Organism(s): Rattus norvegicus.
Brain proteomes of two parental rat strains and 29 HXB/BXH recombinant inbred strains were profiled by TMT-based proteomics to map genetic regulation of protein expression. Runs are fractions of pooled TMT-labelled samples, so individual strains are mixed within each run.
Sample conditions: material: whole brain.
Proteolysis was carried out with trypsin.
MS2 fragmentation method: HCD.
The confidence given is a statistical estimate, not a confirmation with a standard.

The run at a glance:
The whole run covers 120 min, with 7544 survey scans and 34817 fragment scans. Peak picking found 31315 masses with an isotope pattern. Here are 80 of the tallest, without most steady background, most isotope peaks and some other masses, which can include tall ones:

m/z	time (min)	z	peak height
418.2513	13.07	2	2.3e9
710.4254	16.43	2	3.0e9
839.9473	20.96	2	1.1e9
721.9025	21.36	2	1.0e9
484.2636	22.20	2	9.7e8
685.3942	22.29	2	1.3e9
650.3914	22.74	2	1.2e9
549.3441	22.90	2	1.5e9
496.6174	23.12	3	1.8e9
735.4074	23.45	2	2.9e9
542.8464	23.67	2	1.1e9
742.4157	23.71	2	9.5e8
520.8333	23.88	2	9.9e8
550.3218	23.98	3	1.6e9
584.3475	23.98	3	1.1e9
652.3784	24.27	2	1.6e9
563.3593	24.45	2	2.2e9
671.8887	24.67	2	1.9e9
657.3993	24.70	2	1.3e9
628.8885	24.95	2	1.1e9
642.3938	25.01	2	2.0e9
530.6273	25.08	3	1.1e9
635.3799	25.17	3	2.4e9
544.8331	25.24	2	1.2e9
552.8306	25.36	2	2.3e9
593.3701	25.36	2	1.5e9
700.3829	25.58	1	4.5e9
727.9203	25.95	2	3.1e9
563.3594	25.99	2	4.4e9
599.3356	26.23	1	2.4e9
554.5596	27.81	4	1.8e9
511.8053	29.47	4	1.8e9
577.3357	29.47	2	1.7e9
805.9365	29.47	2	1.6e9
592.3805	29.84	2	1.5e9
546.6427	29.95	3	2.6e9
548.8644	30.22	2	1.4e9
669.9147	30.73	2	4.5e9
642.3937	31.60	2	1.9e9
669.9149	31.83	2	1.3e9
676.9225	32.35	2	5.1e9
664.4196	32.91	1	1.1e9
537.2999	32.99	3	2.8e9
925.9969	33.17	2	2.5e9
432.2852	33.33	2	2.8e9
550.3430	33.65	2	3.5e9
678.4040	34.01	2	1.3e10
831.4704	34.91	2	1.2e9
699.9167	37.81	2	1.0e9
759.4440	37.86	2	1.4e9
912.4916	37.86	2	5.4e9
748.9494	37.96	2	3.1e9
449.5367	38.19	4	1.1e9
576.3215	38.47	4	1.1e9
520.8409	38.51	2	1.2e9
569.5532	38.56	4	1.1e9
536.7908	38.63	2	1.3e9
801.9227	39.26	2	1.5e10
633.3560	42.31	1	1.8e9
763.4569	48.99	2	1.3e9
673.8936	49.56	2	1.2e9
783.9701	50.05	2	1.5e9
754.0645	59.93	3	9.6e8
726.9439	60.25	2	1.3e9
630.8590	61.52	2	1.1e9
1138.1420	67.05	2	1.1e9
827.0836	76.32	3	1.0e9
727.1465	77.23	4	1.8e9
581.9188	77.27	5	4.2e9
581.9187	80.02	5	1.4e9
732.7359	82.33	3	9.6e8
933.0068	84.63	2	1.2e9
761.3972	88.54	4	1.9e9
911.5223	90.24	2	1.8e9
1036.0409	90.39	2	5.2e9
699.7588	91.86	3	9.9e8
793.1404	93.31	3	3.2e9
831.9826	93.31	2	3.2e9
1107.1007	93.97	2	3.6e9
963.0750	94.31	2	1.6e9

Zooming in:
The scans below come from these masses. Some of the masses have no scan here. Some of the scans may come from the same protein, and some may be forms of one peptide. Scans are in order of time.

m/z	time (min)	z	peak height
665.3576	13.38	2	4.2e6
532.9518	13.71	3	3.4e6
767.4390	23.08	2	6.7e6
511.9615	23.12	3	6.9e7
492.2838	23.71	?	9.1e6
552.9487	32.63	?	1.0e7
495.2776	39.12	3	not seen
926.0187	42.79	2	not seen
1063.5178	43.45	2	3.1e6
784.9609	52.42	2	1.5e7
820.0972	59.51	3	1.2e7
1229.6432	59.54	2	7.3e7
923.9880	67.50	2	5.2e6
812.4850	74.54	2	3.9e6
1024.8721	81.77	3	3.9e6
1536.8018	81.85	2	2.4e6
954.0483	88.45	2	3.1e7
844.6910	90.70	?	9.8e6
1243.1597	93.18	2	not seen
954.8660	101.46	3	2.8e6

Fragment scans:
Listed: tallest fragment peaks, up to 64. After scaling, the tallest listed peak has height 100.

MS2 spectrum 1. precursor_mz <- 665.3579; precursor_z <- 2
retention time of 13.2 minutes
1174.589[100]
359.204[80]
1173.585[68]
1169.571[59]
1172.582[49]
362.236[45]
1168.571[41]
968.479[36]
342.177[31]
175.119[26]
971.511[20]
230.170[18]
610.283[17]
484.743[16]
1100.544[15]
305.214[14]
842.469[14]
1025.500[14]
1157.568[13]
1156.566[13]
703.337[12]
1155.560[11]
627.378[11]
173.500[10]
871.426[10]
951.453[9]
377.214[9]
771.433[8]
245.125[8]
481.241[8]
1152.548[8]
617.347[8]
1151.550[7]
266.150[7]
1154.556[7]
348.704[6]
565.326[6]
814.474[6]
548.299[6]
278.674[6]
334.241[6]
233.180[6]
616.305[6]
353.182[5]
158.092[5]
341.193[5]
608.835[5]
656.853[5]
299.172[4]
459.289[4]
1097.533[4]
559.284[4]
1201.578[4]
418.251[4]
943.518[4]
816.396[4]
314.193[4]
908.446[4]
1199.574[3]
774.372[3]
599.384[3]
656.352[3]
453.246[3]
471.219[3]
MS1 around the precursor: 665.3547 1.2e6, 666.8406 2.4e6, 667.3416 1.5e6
Top candidate: (+304.21)-GPPASGAEPSR
Probability: 99%
Peak assignments: 359.204 (y3), 362.236 (b1), 968.479 (y10), 342.177 (y3-NH3), 175.119 (y1), 971.511 (b8), 484.743 (y10²⁺), 305.214 (cleaved tag), 842.469 (b7), 703.337 (y7), 627.378 (b4), 871.426 (y9), 951.453 (y10-NH3), 771.433 (b6), 245.125 (y2-NH3), 481.241 (int PPASGA), 266.150 (int PPA), 814.474 (a7), 334.241 (a1), 616.305 (y6), 353.182 (int PPAS), 158.092 (y1-NH3), 341.193 (y3-H2O), 656.853 (precursor-H2O²⁺ 13C), 459.289 (b2), 559.284 (y5), 943.518 (a8), 774.372 (y8), 599.384 (a4), 656.352 (precursor-H2O²⁺), 471.219 (y4-NH3)

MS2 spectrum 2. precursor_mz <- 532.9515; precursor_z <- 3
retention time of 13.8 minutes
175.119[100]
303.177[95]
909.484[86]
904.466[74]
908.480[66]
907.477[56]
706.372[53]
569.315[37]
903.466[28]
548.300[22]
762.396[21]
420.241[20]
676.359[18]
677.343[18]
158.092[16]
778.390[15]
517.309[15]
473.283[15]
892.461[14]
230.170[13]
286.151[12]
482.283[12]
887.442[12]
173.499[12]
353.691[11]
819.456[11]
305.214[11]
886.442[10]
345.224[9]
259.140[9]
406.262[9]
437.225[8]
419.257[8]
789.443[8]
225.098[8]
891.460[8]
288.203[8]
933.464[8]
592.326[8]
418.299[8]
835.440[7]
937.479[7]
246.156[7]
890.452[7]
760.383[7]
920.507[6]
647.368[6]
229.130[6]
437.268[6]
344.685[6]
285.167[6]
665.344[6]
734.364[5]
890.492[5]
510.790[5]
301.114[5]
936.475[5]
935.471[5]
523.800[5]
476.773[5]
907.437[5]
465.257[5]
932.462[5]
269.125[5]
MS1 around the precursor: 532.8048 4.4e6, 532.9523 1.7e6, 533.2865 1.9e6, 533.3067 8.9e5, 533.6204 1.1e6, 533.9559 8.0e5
Top candidate: (+304.21)-DQETLHSHGIR
Probability: 99%
Peak assignments: 175.119 (y1), 706.372 (y6), 569.315 (y5), 548.300 (b2), 420.241 (b1), 677.343 (b3), 158.092 (y1-NH3), 778.390 (b4), 482.283 (y4), 353.691 (y6²⁺), 819.456 (y7), 305.214 (cleaved tag), 345.224 (y3), 288.203 (y2), 760.383 (b4-H2O), 920.507 (y8), 344.685 (y6-H2O²⁺), 465.257 (y4-NH3)

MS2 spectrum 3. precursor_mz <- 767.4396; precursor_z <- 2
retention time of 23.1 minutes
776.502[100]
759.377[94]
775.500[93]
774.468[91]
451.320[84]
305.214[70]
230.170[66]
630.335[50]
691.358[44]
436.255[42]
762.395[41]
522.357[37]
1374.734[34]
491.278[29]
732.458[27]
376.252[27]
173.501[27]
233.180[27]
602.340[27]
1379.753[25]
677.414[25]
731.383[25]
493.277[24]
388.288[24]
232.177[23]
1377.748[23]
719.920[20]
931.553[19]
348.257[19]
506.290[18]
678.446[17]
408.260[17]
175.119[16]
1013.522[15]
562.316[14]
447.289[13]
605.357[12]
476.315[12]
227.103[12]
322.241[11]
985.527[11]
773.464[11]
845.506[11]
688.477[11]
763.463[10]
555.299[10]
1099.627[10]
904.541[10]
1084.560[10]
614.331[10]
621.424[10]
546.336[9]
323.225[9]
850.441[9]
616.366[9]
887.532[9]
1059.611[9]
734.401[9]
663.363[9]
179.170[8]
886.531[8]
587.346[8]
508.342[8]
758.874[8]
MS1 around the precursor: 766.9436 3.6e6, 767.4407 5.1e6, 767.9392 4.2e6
Top candidate: (+304.21)-MGHEPGVAK(+304.21)
Probability: 99%
Peak assignments: 759.377 (b4), 775.500 (y5), 451.320 (y1), 305.214 (cleaved tag), 630.335 (b3), 436.255 (b1), 522.357 (y2), 602.340 (a3), 731.383 (a4), 493.277 (b2), 678.446 (y4), 408.260 (a1), 904.541 (y6), 621.424 (y3), 887.532 (y6-H2O 13C), 886.531 (y6-H2O)

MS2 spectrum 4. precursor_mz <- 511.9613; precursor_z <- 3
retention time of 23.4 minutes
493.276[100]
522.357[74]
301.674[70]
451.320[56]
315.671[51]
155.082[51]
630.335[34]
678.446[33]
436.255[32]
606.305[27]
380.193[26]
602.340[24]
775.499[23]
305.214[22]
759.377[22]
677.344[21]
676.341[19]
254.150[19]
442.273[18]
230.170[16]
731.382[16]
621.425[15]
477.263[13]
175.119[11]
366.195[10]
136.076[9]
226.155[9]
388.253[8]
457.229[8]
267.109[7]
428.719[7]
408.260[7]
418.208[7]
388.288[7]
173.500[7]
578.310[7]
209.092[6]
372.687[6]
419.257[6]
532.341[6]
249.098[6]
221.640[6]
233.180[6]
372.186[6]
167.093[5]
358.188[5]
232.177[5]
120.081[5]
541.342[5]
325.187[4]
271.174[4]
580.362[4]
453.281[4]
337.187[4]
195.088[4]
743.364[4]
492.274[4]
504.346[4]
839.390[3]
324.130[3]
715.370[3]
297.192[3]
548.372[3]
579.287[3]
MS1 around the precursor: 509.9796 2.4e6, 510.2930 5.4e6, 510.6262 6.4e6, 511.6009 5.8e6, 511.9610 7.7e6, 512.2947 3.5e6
The same neutral mass as scan 3, at another charge and at about the same time. The peaks in common include that scan's b2, b3, b4, y1, y2, y3, y4 and y5.
Top candidate: (+304.21)-MGHEPGVAK(+304.21)
Probability: 99%
Peak assignments: 493.276 (b2), 522.357 (y2), 451.320 (y1), 315.671 (b3²⁺), 155.082 (int PG), 630.335 (b3), 678.446 (y4), 436.255 (b1), 380.193 (b4²⁺), 602.340 (a3), 775.499 (y5), 305.214 (cleaved tag), 759.377 (b4), 254.150 (int PGV), 731.382 (a4), 621.425 (y3), 388.253 (y5²⁺), 457.229 (b6²⁺), 267.109 (int HE), 428.719 (b5²⁺), 408.260 (a1), 249.098 (int HE-H2O), 167.093 (int GH-CO), 325.187 (int PGVA), 195.088 (int GH), 504.346 (y2-H2O), 324.130 (int GHE)

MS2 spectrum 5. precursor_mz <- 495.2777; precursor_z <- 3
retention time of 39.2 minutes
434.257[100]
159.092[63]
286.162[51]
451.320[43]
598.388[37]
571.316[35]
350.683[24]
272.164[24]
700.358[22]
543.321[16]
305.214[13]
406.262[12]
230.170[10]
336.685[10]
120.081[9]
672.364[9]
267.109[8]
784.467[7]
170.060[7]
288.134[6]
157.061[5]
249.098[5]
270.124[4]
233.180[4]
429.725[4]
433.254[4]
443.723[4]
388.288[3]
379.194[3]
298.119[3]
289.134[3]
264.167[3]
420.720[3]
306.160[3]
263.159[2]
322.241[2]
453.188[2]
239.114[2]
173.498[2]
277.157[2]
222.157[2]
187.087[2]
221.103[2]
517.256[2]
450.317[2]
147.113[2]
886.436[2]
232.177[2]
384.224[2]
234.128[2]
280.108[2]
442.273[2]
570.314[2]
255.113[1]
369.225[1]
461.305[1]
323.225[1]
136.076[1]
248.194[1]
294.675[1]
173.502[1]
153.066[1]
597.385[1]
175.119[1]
Top candidate: (+304.21)-EHNSNFK(+304.21)
Probability: 70%
Peak assignments: 434.257 (b1), 286.162 (b2²⁺), 451.320 (y1), 598.388 (y2), 571.316 (b2), 543.321 (a2), 305.214 (cleaved tag), 406.262 (a1), 120.081 (imm F), 443.723 (b5²⁺), 453.188 (int HNSN), 277.157 (b2-H2O²⁺), 517.256 (b6²⁺), 886.436 (b5)

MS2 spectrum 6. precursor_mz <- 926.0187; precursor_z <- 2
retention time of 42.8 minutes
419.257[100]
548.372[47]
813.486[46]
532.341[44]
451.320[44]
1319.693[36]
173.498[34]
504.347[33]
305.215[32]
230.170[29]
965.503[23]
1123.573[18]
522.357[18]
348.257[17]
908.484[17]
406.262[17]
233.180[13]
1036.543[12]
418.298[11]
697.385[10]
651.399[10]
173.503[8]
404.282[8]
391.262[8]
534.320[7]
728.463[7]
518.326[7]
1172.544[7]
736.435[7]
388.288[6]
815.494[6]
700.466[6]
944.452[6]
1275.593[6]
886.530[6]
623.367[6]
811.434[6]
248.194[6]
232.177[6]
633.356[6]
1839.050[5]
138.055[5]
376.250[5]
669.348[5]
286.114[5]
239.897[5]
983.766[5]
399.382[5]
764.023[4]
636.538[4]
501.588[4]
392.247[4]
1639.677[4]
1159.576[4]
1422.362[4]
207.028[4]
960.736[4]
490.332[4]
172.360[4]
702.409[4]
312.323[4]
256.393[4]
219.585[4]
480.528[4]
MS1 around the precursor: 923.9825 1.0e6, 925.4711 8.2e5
Top candidate: (+304.21)-NIPVSAGPC(+57.02)EAK(+304.21)
Probability: 99%
Peak assignments: 419.257 (b1), 532.341 (b2), 451.320 (y1), 1319.693 (y10), 504.347 (a2), 305.215 (cleaved tag), 965.503 (y6), 1123.573 (y8), 522.357 (y2), 908.484 (y5), 1036.543 (y7), 651.399 (y3), 391.262 (a1), 728.463 (b4), 815.494 (b5), 700.466 (a4), 886.530 (b6), 811.434 (y4)

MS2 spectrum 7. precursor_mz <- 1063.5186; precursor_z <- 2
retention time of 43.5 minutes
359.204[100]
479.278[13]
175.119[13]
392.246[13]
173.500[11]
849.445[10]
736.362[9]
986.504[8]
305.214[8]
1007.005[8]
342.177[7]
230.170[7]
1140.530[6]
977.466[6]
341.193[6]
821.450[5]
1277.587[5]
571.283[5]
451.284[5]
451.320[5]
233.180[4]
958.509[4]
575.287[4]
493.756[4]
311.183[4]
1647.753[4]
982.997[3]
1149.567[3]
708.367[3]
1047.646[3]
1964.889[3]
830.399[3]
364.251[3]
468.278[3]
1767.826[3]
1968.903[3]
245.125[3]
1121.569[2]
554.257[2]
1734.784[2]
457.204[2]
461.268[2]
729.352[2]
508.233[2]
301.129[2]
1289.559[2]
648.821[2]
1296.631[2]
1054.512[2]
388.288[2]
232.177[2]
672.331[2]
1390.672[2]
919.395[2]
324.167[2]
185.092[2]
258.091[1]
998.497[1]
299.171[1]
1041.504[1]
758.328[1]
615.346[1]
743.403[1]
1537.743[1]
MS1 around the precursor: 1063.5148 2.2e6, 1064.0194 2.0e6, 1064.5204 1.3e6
Top candidate: (+304.21)-SSPC(+57.02)IHYFTGTPDPSR
Probability: 99%
Peak assignments: 359.204 (y3), 479.278 (b2), 175.119 (y1), 392.246 (b1), 849.445 (b5), 736.362 (b4), 986.504 (b6), 305.214 (cleaved tag), 342.177 (y3-NH3), 1140.530 (y10), 977.466 (y9), 341.193 (y3-H2O), 821.450 (a5), 1277.587 (y11), 571.283 (y5), 451.284 (a2), 958.509 (a6), 1647.753 (y14), 1149.567 (b7), 708.367 (a4), 830.399 (y8), 364.251 (a1), 1767.826 (b13), 245.125 (y2-NH3), 1121.569 (a7), 554.257 (y5-NH3), 1734.784 (y15), 457.204 (y4-NH3), 461.268 (b2-H2O), 729.352 (y7), 508.233 (int PC(+57.02)IH), 301.129 (int HY), 648.821 (b8²⁺), 1296.631 (b8), 1054.512 (precursor-H2O²⁺), 672.331 (y6), 1390.672 (y12), 185.092 (int SP), 258.091 (int PC(+57.02)), 1537.743 (b11-H2O)

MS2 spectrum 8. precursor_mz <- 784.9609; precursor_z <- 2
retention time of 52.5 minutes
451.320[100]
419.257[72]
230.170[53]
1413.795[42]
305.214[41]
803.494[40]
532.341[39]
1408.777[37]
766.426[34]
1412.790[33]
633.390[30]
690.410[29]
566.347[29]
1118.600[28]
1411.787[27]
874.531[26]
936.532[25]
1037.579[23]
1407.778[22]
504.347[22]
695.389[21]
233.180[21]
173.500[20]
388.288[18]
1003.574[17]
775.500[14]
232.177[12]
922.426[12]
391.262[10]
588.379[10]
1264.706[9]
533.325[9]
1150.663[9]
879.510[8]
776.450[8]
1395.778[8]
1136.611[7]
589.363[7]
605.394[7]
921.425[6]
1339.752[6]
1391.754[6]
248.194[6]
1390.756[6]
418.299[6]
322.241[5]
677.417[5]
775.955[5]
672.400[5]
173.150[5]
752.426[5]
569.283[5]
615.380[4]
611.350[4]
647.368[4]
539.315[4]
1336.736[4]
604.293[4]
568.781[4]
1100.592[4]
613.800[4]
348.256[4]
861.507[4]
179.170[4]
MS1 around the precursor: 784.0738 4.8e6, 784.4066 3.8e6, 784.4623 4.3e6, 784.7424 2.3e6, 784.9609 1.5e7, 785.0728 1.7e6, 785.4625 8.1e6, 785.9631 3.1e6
Top candidate: (+304.21)-NLTGLAEDK(+304.21)
Probability: 99%
Peak assignments: 451.320 (y1), 419.257 (b1), 305.214 (cleaved tag), 803.494 (b5), 532.341 (b2), 766.426 (y4), 633.390 (b3), 690.410 (b4), 566.347 (y2), 1118.600 (b8), 874.531 (b6), 936.532 (y6), 1037.579 (y7), 504.347 (a2), 695.389 (y3), 1003.574 (b7), 775.500 (a5), 391.262 (a1), 1150.663 (y8), 879.510 (y5), 776.450 (precursor-NH3²⁺), 605.394 (a3), 775.955 (precursor-H2O²⁺), 672.400 (b4-H2O), 615.380 (b3-H2O), 1100.592 (b8-H2O), 861.507 (y5-H2O)

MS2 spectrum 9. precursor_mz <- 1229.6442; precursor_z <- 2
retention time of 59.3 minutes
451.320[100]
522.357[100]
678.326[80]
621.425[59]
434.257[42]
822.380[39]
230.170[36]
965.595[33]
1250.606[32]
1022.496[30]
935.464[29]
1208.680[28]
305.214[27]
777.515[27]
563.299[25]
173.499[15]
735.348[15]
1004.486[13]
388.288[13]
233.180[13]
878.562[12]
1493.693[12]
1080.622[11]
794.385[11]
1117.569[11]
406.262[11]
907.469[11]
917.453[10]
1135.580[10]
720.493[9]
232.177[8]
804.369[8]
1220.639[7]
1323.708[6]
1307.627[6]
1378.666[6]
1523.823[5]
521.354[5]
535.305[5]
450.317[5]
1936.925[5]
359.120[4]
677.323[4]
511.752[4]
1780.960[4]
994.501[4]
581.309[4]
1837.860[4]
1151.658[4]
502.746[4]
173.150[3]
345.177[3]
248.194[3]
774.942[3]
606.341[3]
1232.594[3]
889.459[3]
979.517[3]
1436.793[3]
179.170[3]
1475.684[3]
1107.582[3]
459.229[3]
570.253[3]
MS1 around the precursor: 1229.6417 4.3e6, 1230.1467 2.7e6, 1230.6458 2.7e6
Top candidate: (+304.21)-EEDGSLSLDGADSTGVVAK(+304.21)
Probability: 99%
Peak assignments: 451.320 (y1), 522.357 (y2), 678.326 (b3), 621.425 (y3), 434.257 (b1), 822.380 (b5), 965.595 (y7), 1250.606 (b9), 1022.496 (b7), 935.464 (b6), 1208.680 (y10), 305.214 (cleaved tag), 777.515 (y5), 563.299 (b2), 735.348 (b4), 1004.486 (b7-H2O), 878.562 (y6), 1493.693 (b12), 1080.622 (y8), 794.385 (a5), 1117.569 (b8-H2O), 406.262 (a1), 907.469 (a6), 917.453 (b6-H2O), 1135.580 (b8), 720.493 (y4), 804.369 (b5-H2O), 1220.639 (precursor-H2O²⁺), 1323.708 (y11), 1307.627 (b10), 1378.666 (b11), 1523.823 (y13), 535.305 (a2), 1936.925 (b17), 359.120 (int DGAD), 1780.960 (y16), 994.501 (a7), 1837.860 (b16), 1151.658 (y9), 345.177 (int GSLS), 1232.594 (b9-H2O), 1436.793 (y12), 1475.684 (b12-H2O), 1107.582 (a8)

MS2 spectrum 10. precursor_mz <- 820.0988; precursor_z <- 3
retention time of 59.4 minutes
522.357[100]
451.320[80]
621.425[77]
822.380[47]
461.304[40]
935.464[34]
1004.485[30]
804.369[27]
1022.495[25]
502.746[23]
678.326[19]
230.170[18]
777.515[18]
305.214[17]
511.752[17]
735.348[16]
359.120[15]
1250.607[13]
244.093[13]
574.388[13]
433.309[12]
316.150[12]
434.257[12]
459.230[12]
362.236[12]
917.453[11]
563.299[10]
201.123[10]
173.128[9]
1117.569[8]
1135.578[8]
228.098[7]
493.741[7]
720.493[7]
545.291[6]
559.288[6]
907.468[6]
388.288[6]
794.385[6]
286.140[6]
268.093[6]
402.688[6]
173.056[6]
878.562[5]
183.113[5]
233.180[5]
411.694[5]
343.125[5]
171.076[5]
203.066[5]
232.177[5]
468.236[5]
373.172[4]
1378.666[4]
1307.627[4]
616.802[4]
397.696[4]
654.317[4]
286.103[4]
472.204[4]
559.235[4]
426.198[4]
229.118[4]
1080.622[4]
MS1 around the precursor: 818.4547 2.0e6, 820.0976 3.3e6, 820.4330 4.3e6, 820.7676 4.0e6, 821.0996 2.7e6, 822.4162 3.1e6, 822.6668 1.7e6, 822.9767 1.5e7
The same neutral mass as scan 9, in a different charge state and at about the same time. Recurring here: that scan's b11, y1, y2, y3, y4, y5, y6 and y8.
Top candidate: (+304.21)-EEDGSLSLDGADSTGVVAK(+304.21)
Probability: 99%
Peak assignments: 522.357 (y2), 451.320 (y1), 621.425 (y3), 822.380 (b5), 935.464 (b6), 1004.485 (b7-H2O), 804.369 (b5-H2O), 1022.495 (b7), 678.326 (b3), 777.515 (y5), 305.214 (cleaved tag), 735.348 (b4), 359.120 (int DGAD), 1250.607 (b9), 244.093 (int DGA), 433.309 (y1-H2O), 316.150 (int SLD), 434.257 (b1), 917.453 (b6-H2O), 563.299 (b2), 201.123 (int SL), 173.128 (int SL-CO), 1117.569 (b8-H2O), 1135.578 (b8), 720.493 (y4), 545.291 (b2-H2O), 907.468 (a6), 794.385 (a5), 286.140 (int LDG), 173.056 (int DG), 878.562 (y6), 183.113 (int SL-H2O), 203.066 (int DS), 373.172 (int DGSL), 1378.666 (b11), 1307.627 (b10), 229.118 (int LD), 1080.622 (y8)

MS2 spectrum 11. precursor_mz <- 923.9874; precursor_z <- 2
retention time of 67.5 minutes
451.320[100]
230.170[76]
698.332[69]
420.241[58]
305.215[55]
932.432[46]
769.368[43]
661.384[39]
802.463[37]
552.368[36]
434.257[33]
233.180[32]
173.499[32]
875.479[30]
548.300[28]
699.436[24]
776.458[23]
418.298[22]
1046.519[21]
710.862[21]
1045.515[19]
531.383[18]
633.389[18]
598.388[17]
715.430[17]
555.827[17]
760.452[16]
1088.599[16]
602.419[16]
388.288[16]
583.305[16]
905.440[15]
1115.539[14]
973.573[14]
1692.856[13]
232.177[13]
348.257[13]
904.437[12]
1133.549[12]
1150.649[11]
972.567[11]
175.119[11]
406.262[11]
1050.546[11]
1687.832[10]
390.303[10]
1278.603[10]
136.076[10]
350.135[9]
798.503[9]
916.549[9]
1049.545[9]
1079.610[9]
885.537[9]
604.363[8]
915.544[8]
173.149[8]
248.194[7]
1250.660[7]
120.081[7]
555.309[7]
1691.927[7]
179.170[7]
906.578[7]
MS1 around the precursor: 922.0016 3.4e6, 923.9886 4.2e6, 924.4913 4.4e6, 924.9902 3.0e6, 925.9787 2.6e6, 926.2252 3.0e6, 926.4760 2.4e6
Top candidate: (+304.21)-DYDAYLSYTK(+304.21)
Probability: 99%
Peak assignments: 451.320 (y1), 698.332 (b3), 420.241 (b1), 305.215 (cleaved tag), 932.432 (b5), 769.368 (b4), 802.463 (y4), 552.368 (y2), 1046.519 (b6 13C), 1045.515 (b6), 715.430 (y3), 583.305 (b2), 904.437 (a5), 136.076 (imm Y), 350.135 (int YDA), 915.544 (y5), 555.309 (a2)

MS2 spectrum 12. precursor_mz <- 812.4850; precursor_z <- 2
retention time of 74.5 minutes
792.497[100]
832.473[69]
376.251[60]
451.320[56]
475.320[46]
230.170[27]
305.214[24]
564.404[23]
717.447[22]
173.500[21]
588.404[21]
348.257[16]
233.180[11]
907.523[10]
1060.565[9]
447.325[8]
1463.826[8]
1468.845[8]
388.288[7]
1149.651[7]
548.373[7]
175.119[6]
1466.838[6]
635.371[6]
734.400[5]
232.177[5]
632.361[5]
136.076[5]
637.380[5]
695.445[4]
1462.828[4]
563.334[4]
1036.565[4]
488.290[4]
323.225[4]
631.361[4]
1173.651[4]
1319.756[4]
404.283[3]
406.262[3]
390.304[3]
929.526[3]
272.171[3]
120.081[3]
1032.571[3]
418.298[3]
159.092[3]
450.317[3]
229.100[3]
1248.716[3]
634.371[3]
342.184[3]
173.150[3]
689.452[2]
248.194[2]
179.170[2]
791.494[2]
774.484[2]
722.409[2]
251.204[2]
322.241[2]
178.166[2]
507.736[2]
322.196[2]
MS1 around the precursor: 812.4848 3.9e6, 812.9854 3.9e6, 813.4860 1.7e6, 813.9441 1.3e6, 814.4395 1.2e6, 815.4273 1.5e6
Top candidate: (+304.21)-AVLEDPMLK(+304.21)
Probability: 99%
Peak assignments: 792.497 (y4), 832.473 (b5), 376.251 (b1), 451.320 (y1), 475.320 (b2), 305.214 (cleaved tag), 564.404 (y2), 717.447 (b4), 588.404 (b3), 348.257 (a1), 907.523 (y5), 1060.565 (b7), 447.325 (a2), 1149.651 (y7), 695.445 (y3), 1036.565 (y6), 1173.651 (b8), 929.526 (b6), 1032.571 (a7), 229.100 (int PM), 1248.716 (y8), 342.184 (int PML), 689.452 (a4), 774.484 (y4-H2O)

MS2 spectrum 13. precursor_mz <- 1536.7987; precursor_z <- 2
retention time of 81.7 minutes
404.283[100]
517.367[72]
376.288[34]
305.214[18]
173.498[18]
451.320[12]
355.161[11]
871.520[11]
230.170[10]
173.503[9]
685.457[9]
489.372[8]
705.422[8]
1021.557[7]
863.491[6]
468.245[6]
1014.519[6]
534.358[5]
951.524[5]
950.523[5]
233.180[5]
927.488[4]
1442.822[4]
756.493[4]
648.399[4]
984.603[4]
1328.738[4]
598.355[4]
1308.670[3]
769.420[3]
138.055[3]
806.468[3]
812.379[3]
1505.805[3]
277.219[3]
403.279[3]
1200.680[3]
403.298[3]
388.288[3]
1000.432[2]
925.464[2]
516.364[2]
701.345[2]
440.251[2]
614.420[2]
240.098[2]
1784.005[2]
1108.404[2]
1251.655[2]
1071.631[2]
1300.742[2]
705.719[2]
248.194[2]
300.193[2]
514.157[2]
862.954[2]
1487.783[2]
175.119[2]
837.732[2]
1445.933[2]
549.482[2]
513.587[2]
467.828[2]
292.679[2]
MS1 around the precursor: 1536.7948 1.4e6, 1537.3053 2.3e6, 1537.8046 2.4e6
Top candidate: (+304.21)-VIPAADLSEQISTAGTEASGTGNM(+15.99)K(+304.21)
Probability: 99%
Peak assignments: 404.283 (b1), 517.367 (b2), 376.288 (a1), 305.214 (cleaved tag), 451.320 (y1), 355.161 (int PAAD), 871.520 (b6), 685.457 (b4), 489.372 (a2), 705.422 (y4-CH4SO), 1021.557 (y8-CH4SO), 863.491 (y6-CH4SO), 468.245 (int PAADL), 1014.519 (y7), 534.358 (y2-CH4SO), 951.524 (y7-CH4SO 13C), 950.523 (y7-CH4SO), 927.488 (y6), 756.493 (b5), 648.399 (y3-CH4SO), 984.603 (b7), 1328.738 (b10), 598.355 (y2), 1308.670 (y11-CH4SO), 769.420 (y4), 806.468 (y5-CH4SO), 1200.680 (b9), 614.420 (b3), 1251.655 (y10-CH4SO), 1071.631 (b8), 1300.742 (a10)

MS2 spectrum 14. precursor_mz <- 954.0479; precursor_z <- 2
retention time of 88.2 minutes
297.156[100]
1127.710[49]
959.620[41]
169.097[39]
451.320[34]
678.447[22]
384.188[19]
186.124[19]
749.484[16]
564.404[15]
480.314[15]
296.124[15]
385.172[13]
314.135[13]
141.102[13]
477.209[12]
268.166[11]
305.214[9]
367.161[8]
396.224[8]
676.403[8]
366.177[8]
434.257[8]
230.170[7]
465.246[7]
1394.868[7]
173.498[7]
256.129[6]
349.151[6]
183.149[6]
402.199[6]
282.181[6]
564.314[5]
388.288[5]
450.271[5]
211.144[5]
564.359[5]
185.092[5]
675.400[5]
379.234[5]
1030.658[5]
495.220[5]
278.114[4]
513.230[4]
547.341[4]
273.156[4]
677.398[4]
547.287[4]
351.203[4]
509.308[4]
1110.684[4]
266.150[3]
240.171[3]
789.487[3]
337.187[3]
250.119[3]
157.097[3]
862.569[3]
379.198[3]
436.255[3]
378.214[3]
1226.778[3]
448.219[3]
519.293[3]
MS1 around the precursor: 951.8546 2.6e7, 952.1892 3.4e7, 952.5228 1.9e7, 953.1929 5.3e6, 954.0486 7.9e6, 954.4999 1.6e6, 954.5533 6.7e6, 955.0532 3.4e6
Top candidate: (+42.01)-SSPAQPAVPAPLANLK(+304.21)
Probability: 99%
Peak assignments: 297.156 (int PAQ), 1127.710 (y8), 959.620 (y6), 451.320 (y1), 678.447 (y3), 384.188 (int SPAQ), 749.484 (y4), 564.404 (y2), 296.124 (b3-H2O), 385.172 (b4), 314.135 (b3), 268.166 (int PAV), 305.214 (cleaved tag), 367.161 (b4-H2O), 396.224 (int QPAV), 465.246 (int PAQPA), 1394.868 (y11), 256.129 (int SPA), 282.181 (int APL), 564.314 (int PAQPAV), 450.271 (int PAPLA), 564.359 (y8²⁺), 379.234 (int PAPL), 1030.658 (y7), 495.220 (b5-H2O), 513.230 (b5), 509.308 (int PLANL), 1110.684 (y8-NH3), 266.150 (int PAP), 862.569 (y5), 436.255 (int PAVPA), 1226.778 (y9)

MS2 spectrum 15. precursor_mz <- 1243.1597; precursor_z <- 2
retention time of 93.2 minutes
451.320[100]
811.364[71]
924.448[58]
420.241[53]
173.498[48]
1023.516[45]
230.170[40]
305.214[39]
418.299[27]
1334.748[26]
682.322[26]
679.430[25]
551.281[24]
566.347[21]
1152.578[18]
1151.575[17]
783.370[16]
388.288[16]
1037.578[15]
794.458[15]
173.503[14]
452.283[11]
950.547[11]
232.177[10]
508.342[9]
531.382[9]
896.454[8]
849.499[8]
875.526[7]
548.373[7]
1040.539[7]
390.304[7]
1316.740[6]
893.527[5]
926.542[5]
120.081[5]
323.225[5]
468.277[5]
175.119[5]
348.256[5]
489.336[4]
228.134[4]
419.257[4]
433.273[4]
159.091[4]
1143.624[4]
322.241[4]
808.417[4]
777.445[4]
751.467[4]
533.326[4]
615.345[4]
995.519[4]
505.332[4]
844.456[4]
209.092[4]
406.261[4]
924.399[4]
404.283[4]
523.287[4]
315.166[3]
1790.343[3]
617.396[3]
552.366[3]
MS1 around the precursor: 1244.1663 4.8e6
Top candidate: (+304.21)-DMMELVQPSISGVDLDK(+304.21)
Probability: 99%
Peak assignments: 451.320 (y1), 811.364 (b4), 924.448 (b5), 420.241 (b1), 1023.516 (b6), 305.214 (cleaved tag), 1334.748 (y10), 682.322 (b3), 679.430 (y3), 551.281 (b2), 566.347 (y2), 1152.578 (b7 13C), 1151.575 (b7), 783.370 (a4), 1037.578 (y7), 794.458 (y4), 950.547 (y6), 896.454 (a5), 1316.740 (y10-H2O), 893.527 (y5), 228.134 (int VQ), 995.519 (a6), 523.287 (a2)

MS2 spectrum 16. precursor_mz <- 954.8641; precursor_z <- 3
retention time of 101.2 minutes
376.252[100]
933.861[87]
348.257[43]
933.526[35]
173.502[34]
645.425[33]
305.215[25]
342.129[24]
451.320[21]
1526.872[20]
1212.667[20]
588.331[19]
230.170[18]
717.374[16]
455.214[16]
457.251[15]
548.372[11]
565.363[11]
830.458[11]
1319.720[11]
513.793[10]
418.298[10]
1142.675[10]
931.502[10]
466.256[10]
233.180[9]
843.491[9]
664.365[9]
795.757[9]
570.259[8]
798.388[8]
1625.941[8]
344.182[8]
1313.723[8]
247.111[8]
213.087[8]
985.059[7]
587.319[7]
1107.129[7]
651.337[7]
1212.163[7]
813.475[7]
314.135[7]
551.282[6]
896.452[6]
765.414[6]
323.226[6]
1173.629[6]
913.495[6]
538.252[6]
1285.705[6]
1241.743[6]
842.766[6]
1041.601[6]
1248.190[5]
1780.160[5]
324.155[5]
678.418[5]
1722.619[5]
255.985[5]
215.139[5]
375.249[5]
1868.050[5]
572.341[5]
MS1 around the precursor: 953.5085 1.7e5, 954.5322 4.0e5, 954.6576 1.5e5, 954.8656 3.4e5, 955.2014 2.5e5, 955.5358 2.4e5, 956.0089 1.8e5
Top candidate: (+304.21)-APDELTLEVGDIVSVIDM(+15.99)PPK(+304.21)
Probability: 90%
Peak assignments: 376.252 (b1), 933.861 (precursor-CH4SO³⁺ 13C), 348.257 (a1), 933.526 (precursor-CH4SO³⁺), 645.425 (y3), 305.215 (cleaved tag), 342.129 (int PDE), 451.320 (y1), 1526.872 (y12-CH4SO), 588.331 (b3), 717.374 (b4), 455.214 (int PDEL), 548.372 (y2), 830.458 (b5), 1142.675 (y8-CH4SO), 931.502 (b6), 843.491 (y5-CH4SO), 1625.941 (y13-CH4SO), 344.182 (int ELT), 1173.629 (b8), 913.495 (b6-H2O), 1241.743 (y9-CH4SO)

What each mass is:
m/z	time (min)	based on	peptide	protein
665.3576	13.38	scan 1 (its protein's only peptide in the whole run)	(+304.21)-GPPASGAEPSR	Araf (rests on one peptide)
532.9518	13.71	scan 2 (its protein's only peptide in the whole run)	(+304.21)-DQETLHSHGIR	Rbck1 (rests on one peptide)
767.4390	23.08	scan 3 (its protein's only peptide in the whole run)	(+304.21)-MGHEPGVAK(+304.21)	Cldn11 (rests on one peptide)
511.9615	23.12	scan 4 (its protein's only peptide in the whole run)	(+304.21)-MGHEPGVAK(+304.21)	Cldn11 (rests on one peptide)
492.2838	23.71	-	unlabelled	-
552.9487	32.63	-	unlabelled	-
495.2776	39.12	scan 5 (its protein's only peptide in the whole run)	(+304.21)-EHNSNFK(+304.21) (uncertain)	Sgcb, if the peptide is right (rests on one peptide)
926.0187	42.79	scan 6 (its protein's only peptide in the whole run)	(+304.21)-NIPVSAGPC(+57.02)EAK(+304.21)	Inpp5d (rests on one peptide)
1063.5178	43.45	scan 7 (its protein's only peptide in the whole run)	(+304.21)-SSPC(+57.02)IHYFTGTPDPSR	Scrn1 (rests on one peptide)
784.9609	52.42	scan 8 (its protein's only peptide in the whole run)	(+304.21)-NLTGLAEDK(+304.21)	Mkrn2 (rests on one peptide)
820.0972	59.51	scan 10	(+304.21)-EEDGSLSLDGADSTGVVAK(+304.21)	Trim28
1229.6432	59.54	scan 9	(+304.21)-EEDGSLSLDGADSTGVVAK(+304.21)	Trim28
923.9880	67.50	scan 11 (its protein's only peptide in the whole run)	(+304.21)-DYDAYLSYTK(+304.21)	Il1rapl1 (rests on one peptide)
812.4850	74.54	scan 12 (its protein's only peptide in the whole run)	(+304.21)-AVLEDPMLK(+304.21)	Pik3c3 (rests on one peptide)
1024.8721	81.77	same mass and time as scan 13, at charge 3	(+304.21)-VIPAADLSEQISTAGTEASGTGNM(+15.99)K(+304.21)	Pygm
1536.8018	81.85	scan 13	(+304.21)-VIPAADLSEQISTAGTEASGTGNM(+15.99)K(+304.21)	Pygm
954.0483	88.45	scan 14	(+42.01)-SSPAQPAVPAPLANLK(+304.21)	Aldh1a1 (or a close relative)
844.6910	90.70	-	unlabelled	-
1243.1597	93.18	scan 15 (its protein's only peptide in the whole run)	(+304.21)-DMMELVQPSISGVDLDK(+304.21)	Scgn (rests on one peptide)
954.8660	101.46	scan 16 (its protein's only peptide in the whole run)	(+304.21)-APDELTLEVGDIVSVIDM(+15.99)PPK(+304.21)	Arhgap32 (rests on one peptide)